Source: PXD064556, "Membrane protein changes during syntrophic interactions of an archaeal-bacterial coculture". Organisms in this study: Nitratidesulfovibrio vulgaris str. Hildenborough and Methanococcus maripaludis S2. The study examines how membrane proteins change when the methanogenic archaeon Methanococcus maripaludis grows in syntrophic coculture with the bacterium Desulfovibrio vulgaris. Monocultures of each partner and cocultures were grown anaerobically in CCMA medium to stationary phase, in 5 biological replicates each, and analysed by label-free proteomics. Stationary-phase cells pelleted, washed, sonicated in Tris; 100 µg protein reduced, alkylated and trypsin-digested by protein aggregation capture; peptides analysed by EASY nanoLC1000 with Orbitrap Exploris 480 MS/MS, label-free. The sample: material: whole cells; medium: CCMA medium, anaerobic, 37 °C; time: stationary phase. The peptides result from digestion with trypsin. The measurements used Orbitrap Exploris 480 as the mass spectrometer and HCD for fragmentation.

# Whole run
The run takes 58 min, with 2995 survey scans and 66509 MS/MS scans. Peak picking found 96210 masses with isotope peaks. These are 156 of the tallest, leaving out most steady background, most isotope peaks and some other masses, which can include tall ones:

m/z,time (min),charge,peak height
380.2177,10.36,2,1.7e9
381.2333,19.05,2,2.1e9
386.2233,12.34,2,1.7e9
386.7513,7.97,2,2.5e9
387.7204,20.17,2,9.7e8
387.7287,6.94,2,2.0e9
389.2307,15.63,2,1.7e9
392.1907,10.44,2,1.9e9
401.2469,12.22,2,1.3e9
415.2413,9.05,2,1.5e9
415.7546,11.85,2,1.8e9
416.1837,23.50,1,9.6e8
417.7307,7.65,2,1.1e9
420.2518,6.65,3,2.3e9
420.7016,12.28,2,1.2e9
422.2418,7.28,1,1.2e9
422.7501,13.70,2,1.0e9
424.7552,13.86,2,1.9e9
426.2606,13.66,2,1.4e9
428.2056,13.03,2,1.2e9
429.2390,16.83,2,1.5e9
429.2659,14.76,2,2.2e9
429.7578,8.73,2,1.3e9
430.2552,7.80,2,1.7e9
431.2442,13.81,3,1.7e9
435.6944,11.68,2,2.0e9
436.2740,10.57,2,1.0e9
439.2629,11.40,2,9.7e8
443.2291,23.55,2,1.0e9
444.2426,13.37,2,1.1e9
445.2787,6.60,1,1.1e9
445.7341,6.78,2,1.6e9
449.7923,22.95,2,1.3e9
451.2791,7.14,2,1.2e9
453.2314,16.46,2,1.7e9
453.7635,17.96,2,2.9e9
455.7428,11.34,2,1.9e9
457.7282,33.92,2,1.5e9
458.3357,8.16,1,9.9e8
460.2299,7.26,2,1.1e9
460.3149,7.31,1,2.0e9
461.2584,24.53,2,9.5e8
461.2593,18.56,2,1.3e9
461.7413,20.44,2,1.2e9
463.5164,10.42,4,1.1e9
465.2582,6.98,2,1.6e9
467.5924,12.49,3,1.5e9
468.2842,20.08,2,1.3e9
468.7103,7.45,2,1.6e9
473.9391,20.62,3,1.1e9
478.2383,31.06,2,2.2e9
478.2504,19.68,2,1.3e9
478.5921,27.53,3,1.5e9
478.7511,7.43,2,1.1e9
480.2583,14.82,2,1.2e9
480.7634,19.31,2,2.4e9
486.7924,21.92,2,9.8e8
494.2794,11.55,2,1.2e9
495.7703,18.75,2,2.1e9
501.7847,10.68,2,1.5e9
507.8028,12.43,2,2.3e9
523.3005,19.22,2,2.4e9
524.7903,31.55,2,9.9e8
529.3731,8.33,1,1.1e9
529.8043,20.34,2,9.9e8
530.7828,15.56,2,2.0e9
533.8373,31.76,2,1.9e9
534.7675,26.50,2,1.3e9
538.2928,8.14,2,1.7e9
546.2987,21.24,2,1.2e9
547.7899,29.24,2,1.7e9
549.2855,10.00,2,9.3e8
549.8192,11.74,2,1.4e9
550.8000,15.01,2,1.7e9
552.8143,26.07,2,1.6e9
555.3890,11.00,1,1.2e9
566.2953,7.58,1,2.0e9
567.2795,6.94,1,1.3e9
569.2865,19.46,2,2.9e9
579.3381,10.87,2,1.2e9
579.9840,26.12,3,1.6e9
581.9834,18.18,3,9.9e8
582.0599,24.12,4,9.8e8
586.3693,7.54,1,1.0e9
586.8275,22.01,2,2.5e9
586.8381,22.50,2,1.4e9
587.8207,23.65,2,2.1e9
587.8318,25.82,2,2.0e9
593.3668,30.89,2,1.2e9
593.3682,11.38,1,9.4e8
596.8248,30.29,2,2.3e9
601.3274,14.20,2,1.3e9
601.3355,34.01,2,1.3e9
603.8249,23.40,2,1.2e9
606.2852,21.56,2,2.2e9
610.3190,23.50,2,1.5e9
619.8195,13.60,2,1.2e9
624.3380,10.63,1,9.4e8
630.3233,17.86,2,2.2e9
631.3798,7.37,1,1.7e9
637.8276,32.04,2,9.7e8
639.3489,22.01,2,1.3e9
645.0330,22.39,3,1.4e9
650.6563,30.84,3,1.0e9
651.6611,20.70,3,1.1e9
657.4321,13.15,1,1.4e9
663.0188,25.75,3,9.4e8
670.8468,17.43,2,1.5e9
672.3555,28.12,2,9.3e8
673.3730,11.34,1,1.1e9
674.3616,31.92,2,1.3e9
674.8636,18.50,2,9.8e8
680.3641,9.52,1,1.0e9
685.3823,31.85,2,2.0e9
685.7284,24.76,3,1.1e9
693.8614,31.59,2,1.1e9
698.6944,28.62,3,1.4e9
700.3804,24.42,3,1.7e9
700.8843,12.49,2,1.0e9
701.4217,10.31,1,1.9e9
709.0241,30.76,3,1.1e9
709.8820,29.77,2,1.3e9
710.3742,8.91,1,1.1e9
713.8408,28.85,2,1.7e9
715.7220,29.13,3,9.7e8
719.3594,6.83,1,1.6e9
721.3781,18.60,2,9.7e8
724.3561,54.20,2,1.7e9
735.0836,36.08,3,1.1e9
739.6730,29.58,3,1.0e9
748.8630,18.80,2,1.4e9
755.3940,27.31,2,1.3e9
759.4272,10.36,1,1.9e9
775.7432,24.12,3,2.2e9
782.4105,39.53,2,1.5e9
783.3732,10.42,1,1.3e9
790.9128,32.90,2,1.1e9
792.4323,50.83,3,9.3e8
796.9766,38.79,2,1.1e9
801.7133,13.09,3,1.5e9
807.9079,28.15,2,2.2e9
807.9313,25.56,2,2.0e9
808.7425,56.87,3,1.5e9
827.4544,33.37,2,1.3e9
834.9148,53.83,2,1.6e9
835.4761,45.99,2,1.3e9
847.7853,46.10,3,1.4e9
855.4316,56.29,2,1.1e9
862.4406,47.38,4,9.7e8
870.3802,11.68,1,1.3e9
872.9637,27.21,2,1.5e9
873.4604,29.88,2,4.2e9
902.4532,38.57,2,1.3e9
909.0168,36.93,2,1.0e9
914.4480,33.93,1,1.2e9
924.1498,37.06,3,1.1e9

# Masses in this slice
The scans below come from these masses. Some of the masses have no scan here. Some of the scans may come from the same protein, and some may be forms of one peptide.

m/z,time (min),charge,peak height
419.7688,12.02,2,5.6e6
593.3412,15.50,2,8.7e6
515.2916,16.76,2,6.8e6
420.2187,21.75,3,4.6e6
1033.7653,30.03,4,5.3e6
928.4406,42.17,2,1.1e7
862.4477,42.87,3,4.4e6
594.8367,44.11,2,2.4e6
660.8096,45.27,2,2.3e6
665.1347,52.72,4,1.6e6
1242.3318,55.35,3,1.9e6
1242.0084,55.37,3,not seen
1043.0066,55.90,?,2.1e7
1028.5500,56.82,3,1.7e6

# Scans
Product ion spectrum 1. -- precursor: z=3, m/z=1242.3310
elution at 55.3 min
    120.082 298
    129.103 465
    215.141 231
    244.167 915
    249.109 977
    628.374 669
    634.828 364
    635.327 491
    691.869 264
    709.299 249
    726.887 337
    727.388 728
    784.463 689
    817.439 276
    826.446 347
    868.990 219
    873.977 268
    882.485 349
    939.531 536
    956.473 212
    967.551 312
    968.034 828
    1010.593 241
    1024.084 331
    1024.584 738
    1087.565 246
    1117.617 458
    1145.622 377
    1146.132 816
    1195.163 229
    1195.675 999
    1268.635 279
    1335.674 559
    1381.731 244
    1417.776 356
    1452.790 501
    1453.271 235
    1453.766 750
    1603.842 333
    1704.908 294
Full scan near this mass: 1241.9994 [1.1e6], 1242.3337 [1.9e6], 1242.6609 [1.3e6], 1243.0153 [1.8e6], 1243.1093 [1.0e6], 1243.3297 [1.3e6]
Marked peaks: 249.109 y2 | 1268.635 b12 | 634.828 b12 2+ | 1381.731 b13 | 726.887 b14 2+ | 882.485 b17 2+ | 1024.084 b20 2+ | 1145.622 b22 2+ | 1195.163 b23 2+ | 873.977 b17-NH3 2+ | 120.082 immonium F | 635.327 b12 2+ iso1 | 727.388 b14 2+ iso1 | 1024.584 b20 2+ iso1 | 1146.132 b22 2+ iso1 | 1195.675 b23 2+ iso1
Suggested sequence: VHTFREGGVLGDIAPTILGLWGVPASAGMTGTSLITE isolated at M+1 (prob. 0.60)
Source protein: 2,3-bisphosphoglycerate-independent phosphoglycerate mutase (gpmI, Q72BL6, Nitratidesulfovibrio vulgaris), if the peptide is right

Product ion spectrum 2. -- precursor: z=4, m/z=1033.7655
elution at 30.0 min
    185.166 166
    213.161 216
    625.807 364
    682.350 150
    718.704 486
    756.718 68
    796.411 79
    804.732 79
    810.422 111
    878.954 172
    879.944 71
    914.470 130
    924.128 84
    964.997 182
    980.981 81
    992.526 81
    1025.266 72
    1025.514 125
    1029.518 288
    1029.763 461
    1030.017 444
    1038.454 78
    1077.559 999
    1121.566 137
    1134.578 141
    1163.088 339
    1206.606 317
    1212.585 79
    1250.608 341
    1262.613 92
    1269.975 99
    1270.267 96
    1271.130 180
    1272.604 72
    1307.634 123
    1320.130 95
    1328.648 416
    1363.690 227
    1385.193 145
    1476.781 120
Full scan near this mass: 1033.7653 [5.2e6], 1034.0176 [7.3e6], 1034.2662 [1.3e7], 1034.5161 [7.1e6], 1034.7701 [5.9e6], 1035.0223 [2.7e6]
Marked peaks: 810.422 y14 2+ | 878.954 y15 2+ | 914.470 y16 2+ | 964.997 y17 2+ | 1077.559 y19 2+ | 718.704 y19 3+ | 1134.578 y20 2+ | 756.718 y20 3+ | 1163.088 y21 2+ | 1206.606 y22 2+ | 804.732 y22 3+ | 1271.130 y23 2+ | 1328.648 y24 2+ | 1385.193 y25 2+ | 213.161 b2 | 992.526 b10 | 1121.566 b11 | 1250.608 b12 | 625.807 b12 2+ | 1363.690 b13 | 682.350 b13 2+ | 1476.781 b14 | 796.411 b15 2+ | 1262.613 y23-NH3 2+ | 1320.130 y24-NH3 2+ | 980.981 b19-H2O 2+ | 185.166 a2 | 1029.518 p-NH3 4+ | 1029.763 p-NH3 4+ iso1 | 1030.017 p-NH3 4+ iso2
Suggested sequence: LVITADHGNAEELLDESGNPQTAHSMNRVPFTVVEQGR (prob. 0.90)
Source protein: 2,3-bisphosphoglycerate-independent phosphoglycerate mutase (gpmI, Q72BL6, Nitratidesulfovibrio vulgaris)

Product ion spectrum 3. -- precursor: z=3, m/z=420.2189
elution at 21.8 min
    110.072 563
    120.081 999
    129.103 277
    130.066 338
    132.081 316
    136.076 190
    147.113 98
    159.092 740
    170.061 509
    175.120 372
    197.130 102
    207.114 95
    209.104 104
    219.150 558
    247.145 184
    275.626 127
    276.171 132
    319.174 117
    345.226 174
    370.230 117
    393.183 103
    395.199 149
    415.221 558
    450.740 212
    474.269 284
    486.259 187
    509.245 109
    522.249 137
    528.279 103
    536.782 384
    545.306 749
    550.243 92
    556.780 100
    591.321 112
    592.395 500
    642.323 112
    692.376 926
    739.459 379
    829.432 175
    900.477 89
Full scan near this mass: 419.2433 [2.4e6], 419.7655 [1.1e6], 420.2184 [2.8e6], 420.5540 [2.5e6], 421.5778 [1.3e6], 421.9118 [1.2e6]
Marked peaks: 175.120 y1 | 345.226 y3 | 474.269 y4 | 545.306 y5 | 692.376 y6 | 829.432 y7 | 415.221 y7 2+ | 900.477 y8 | 450.740 y8 2+ | 486.259 y9 2+ | 536.782 y10 2+ | 528.279 y5-NH3 | 209.104 internal-AH | 110.072 immonium H | 120.081 immonium F | 159.092 immonium W
Suggested sequence: WTAAHFAEVAR (prob. 0.99)
Source protein: Heptosyltransferase family protein (DVU_1055, Q72D74, Nitratidesulfovibrio vulgaris)

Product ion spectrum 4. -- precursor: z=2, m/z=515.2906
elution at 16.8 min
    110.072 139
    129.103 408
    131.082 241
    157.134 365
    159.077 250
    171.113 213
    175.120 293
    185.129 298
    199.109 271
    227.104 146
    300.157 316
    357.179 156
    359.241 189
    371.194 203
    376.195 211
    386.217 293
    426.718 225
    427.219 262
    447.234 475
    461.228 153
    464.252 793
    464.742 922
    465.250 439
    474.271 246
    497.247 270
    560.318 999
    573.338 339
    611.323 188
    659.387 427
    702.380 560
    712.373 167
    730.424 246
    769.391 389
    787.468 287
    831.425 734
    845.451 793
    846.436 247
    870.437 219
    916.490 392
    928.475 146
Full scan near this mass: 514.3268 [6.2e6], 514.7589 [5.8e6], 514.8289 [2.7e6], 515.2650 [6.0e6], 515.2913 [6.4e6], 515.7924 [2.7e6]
Marked peaks: 175.120 y1 | 376.195 y4 | 447.234 y5 | 560.318 y6 | 659.387 y7 | 730.424 y8 | 845.451 y9 | 916.490 y10 | 185.129 b2 | 300.157 b3 | 371.194 b4 | 157.134 a2 | 357.179 internal-ADAV
Suggested sequence: IADAVLASGGR (prob. 0.99)
Source protein: 2,3-bisphosphoglycerate-independent phosphoglycerate mutase (gpmI, Q72BL6, Nitratidesulfovibrio vulgaris)

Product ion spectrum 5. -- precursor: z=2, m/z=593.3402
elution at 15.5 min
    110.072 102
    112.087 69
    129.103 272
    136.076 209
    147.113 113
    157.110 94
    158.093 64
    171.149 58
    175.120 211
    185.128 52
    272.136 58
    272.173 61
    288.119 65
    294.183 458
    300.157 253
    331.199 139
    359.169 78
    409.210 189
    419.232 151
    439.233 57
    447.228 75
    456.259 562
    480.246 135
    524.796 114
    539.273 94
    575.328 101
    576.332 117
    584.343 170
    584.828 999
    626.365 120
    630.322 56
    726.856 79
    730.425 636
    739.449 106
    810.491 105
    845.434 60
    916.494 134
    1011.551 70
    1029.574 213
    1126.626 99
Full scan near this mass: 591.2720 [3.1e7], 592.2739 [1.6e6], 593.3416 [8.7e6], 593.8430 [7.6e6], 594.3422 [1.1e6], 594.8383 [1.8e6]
Compared with scan 4, the neutral mass is about 156.10 Da heavier. Recurring here: scan 4's y1, y8 and y10. Shifted by that mass: that scan's b3 to 456.259 (b4 here).
Marked peaks: 175.120 y1 | 730.425 y8 | 916.494 y10 | 1029.574 y11 | 456.259 b4 | 626.365 b6 | 739.449 b7 | 810.491 b8 | 157.110 y1-H2O | 158.093 y1-NH3 | 272.136 y3-NH3 | 359.169 y4-NH3 | 439.233 b4-NH3 | 584.828 p-NH3 2+ | 185.128 internal-IA | 300.157 internal-IAD | 112.087 immonium R-NH3
Suggested sequence: RIADAVLASGGR (prob. 0.99)
Source protein: 2,3-bisphosphoglycerate-independent phosphoglycerate mutase (gpmI, Q72BL6, Nitratidesulfovibrio vulgaris)

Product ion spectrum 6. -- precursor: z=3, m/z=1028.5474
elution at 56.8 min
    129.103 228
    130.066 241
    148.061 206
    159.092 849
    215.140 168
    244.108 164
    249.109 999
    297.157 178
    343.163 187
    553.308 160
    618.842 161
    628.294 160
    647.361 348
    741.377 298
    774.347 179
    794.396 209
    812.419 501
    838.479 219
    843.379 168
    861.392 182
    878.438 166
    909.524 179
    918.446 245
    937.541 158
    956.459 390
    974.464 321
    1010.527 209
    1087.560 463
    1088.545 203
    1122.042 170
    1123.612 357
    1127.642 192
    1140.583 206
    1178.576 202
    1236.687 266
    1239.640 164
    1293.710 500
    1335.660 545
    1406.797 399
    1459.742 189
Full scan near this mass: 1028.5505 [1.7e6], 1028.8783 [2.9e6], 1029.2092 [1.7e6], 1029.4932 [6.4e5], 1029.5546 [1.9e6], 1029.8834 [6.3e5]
Marked peaks: 148.061 y1 | 249.109 y2 | 1335.660 y14 | 343.163 b4 | 628.294 b7 | 741.377 b8 | 812.419 b9 | 1010.527 b11 | 1123.612 b12 | 1236.687 b13 | 1293.710 b14 | 1406.797 b15 | 215.140 internal-TI | 244.108 internal-WG | 159.092 immonium W
Suggested sequence: EGGVLGDIAPTILGLWGVPASAGMTGTSLITE (prob. 0.90)
Source protein: 2,3-bisphosphoglycerate-independent phosphoglycerate mutase (gpmI, Q72BL6, Nitratidesulfovibrio vulgaris)
Probable co-eluting peptide: MAMTYGYVYVASISMGANK, charge 2, m/z 1029.00; its peaks: 878.438 y9 | 1140.583 y11 | 1239.640 y12 | 1459.742 y14

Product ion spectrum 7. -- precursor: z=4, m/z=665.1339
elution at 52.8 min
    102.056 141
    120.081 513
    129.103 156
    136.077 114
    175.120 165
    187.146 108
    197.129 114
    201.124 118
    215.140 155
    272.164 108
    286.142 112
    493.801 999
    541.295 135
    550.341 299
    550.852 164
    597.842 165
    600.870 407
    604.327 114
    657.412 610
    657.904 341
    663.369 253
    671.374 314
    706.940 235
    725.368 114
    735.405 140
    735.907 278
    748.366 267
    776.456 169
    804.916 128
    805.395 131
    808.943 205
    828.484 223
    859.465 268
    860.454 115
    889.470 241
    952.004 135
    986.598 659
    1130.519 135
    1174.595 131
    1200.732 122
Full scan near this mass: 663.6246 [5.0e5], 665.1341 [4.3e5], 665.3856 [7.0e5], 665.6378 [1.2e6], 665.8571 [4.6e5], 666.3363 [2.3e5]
Marked peaks: 175.120 y1 | 663.369 y5 | 776.456 y6 | 986.598 y8 | 493.801 y8 2+ | 550.341 y9 2+ | 1200.732 y10 | 600.870 y10 2+ | 657.412 y11 2+ | 706.940 y12 2+ | 828.484 y15 2+ | 597.842 y21 4+ | 889.470 b8 | 1174.595 b11 | 725.368 b7-NH3 | 187.146 internal-LT-CO | 197.129 internal-LT-H2O | 215.140 internal-LT | 286.142 internal-LGD | 120.081 immonium F
Suggested sequence: IGVWNTAFLGDAVLTLPLLHTLHR (prob. 0.90)
Source protein: Heptosyltransferase family protein (DVU_1055, Q72D74, Nitratidesulfovibrio vulgaris)

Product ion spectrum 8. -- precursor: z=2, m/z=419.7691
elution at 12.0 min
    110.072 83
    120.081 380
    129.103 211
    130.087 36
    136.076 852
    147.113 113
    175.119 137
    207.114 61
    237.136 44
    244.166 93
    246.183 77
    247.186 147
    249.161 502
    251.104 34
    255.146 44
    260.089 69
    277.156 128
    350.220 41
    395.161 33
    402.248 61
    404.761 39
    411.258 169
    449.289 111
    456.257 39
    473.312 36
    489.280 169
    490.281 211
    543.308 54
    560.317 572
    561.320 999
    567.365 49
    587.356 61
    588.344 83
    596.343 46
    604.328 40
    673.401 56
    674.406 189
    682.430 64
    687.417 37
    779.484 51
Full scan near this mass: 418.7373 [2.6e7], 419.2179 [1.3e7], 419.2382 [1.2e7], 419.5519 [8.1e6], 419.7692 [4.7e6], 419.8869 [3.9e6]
Marked peaks: 175.119 y1 | 456.257 y4 | 682.430 y6 | 567.365 b5 | 255.146 y2-NH3 | 411.258 p-NH3 2+
Suggested sequence: RLLPSPR (prob. 0.90)
Source protein: 2,3-bisphosphoglycerate-independent phosphoglycerate mutase (gpmI, Q72BL6, Nitratidesulfovibrio vulgaris)

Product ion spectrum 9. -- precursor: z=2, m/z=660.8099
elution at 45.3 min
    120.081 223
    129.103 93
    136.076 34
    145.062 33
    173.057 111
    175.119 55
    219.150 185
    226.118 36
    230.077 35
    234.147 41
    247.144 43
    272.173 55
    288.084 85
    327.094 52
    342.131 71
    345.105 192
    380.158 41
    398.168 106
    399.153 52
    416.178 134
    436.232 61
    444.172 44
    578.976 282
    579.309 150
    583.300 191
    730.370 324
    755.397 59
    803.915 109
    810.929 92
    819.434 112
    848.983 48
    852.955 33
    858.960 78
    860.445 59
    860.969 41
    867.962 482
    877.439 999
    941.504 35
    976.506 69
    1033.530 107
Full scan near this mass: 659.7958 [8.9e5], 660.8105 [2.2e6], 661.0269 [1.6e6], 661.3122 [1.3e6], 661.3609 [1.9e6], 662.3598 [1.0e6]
Marked peaks: 175.119 y1 | 436.232 y3 | 583.300 y4 | 730.370 y5 | 877.439 y6 | 976.506 y7 | 1033.530 y8 | 173.057 b2 | 288.084 b3 | 345.105 b4 | 444.172 b5 | 327.094 b4-H2O | 145.062 a2 | 416.178 a5 | 219.150 internal-VF-CO | 230.077 internal-GDG | 247.144 internal-VF | 120.081 immonium F
Suggested sequence: DGDGVFFFNFR (prob. 0.99)
Source protein: 2,3-bisphosphoglycerate-independent phosphoglycerate mutase (gpmI, Q72BL6, Nitratidesulfovibrio vulgaris)

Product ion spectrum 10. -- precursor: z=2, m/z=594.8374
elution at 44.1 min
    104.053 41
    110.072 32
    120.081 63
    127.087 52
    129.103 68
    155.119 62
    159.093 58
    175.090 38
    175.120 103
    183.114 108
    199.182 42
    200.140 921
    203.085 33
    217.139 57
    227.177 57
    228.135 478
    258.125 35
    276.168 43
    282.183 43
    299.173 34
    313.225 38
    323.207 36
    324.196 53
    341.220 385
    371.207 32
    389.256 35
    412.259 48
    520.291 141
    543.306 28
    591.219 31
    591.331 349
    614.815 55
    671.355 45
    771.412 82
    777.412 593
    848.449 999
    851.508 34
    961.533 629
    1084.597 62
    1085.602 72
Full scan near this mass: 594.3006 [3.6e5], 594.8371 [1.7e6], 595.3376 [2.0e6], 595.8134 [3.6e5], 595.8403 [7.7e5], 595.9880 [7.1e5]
Marked peaks: 175.120 y1 | 276.168 y2 | 389.256 y3 | 520.291 y4 | 591.331 y5 | 777.412 y6 | 848.449 y7 | 961.533 y8 | 228.135 b2 | 341.220 b3 | 412.259 b4 | 323.207 b3-H2O | 324.196 b3-NH3 | 200.140 a2 | 313.225 a3 | 175.090 internal-AM-CO | 199.182 internal-LL-CO | 203.085 internal-AM | 227.177 internal-LL | 258.125 internal-AW | 371.207 internal-LAW | 104.053 immonium M | 159.093 immonium W
Suggested sequence: NLLAWAMLTR (prob. 0.99)
Source protein: 2,3-bisphosphoglycerate-independent phosphoglycerate mutase (gpmI, Q72BL6, Nitratidesulfovibrio vulgaris)

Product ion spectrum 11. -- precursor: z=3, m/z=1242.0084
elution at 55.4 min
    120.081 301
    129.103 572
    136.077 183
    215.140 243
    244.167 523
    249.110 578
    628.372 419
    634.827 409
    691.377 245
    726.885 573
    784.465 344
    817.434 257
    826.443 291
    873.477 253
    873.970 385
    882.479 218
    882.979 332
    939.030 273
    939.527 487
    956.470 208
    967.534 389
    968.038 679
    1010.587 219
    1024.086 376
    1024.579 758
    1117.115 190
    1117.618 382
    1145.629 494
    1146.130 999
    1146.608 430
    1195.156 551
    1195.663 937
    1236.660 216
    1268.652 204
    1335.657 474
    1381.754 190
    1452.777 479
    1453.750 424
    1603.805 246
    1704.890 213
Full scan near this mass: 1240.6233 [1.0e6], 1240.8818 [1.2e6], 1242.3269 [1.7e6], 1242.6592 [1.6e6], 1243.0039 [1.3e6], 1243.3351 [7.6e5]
Relative to scan 6, the neutral mass is about 640.38 Da heavier. The peaks in common include scan 6's y2 and y14. Shifted by that mass: that scan's b7 to 1268.652 (b12 here), b8 to 1381.754 (b13 here), b9 to 1452.777 (b14 here).
Marked peaks: 249.110 y2 | 1335.657 y14 | 1268.652 b12 | 634.827 b12 2+ | 1381.754 b13 | 691.377 b13 2+ | 1452.777 b14 | 726.885 b14 2+ | 882.479 b17 2+ | 939.030 b18 2+ | 967.534 b19 2+ | 1024.086 b20 2+ | 1117.115 b21 2+ | 1145.629 b22 2+ | 1195.156 b23 2+ | 817.434 b16-NH3 2+ | 873.477 b17-H2O 2+ | 873.970 b17-NH3 2+ | 215.140 internal-TI | 120.081 immonium F | 882.979 b17 2+ iso1 | 939.527 b18 2+ iso1 | 968.038 b19 2+ iso1 | 1024.579 b20 2+ iso1 | 1117.618 b21 2+ iso1 | 1146.130 b22 2+ iso1 | 1195.663 b23 2+ iso1
Suggested sequence: VHTFREGGVLGDIAPTILGLWGVPASAGMTGTSLITE (prob. 0.90)
Source protein: 2,3-bisphosphoglycerate-independent phosphoglycerate mutase (gpmI, Q72BL6, Nitratidesulfovibrio vulgaris)

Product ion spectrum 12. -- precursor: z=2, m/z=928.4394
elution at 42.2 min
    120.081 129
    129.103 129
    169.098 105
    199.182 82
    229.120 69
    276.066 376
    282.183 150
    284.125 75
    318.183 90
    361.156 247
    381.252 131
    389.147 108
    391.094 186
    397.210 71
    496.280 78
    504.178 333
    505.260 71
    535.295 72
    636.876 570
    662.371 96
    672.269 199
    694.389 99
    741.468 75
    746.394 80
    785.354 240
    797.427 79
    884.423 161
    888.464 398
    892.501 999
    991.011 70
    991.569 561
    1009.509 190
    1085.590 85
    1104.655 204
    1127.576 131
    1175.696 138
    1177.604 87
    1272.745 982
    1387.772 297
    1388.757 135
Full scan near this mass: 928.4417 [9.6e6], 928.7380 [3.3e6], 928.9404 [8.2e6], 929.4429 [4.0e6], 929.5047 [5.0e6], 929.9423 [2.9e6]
Marked peaks: no assignments
Suggested sequence: no peptide assigned

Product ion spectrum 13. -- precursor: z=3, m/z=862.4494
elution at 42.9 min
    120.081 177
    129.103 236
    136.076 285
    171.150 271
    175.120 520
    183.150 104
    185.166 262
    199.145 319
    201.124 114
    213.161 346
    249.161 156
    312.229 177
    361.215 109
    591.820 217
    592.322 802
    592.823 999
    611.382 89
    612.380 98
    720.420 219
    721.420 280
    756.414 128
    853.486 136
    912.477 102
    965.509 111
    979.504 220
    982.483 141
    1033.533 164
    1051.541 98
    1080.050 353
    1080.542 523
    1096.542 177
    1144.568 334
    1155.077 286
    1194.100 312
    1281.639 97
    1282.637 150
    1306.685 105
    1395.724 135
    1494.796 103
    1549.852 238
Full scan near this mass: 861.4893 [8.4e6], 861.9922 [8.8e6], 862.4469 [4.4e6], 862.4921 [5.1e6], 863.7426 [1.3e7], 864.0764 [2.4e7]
Marked peaks: 175.120 y1 | 1033.533 y8 | 979.504 y17 2+ | 1051.541 y19 2+ | 1080.050 y20 2+ | 1144.568 y21 2+ | 1194.100 y22 2+ | 199.145 b2 | 171.150 a2 | 120.081 immonium F | 1080.542 y20 2+ iso1
Suggested sequence: VVVEGGSPIGTIRDGDGVFFFNFR (prob. 0.90)
Source protein: 2,3-bisphosphoglycerate-independent phosphoglycerate mutase (gpmI, Q72BL6, Nitratidesulfovibrio vulgaris)

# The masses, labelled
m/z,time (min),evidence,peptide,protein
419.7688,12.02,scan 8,RLLPSPR,gpmI
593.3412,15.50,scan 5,RIADAVLASGGR,gpmI
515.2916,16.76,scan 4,IADAVLASGGR,gpmI
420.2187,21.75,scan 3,WTAAHFAEVAR,Heptosyltransferase family protein (Q72D74)
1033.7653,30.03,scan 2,LVITADHGNAEELLDESGNPQTAHSMNRVPFTVVEQGR,gpmI
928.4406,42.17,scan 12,unknown,-
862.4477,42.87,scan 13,VVVEGGSPIGTIRDGDGVFFFNFR,gpmI
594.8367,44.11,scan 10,NLLAWAMLTR,gpmI
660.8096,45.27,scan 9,DGDGVFFFNFR,gpmI
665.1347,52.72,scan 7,IGVWNTAFLGDAVLTLPLLHTLHR,Heptosyltransferase family protein (Q72D74)
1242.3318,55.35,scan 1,VHTFREGGVLGDIAPTILGLWGVPASAGMTGTSLITE isolated at M+1 (uncertain),"gpmI, if the peptide is right"
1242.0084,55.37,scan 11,VHTFREGGVLGDIAPTILGLWGVPASAGMTGTSLITE,gpmI
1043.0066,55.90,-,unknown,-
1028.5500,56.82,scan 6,EGGVLGDIAPTILGLWGVPASAGMTGTSLITE,gpmI

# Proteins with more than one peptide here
- Scans 2, 4, 5, 6, 8, 9, 10, 11 and 13: 9 peptides of 2,3-bisphosphoglycerate-independent phosphoglycerate mutase (gpmI, Q72BL6, Nitratidesulfovibrio vulgaris). These scans cover residues 197-206, 236-259, 355-361 and 425-511 of its 511 residues. Scan 1 may belong here too.
- Scans 3 and 7: 2 peptides of Heptosyltransferase family protein (DVU_1055, Q72D74, Nitratidesulfovibrio vulgaris). These scans cover residues 4-27 and 190-200 of its 344 residues.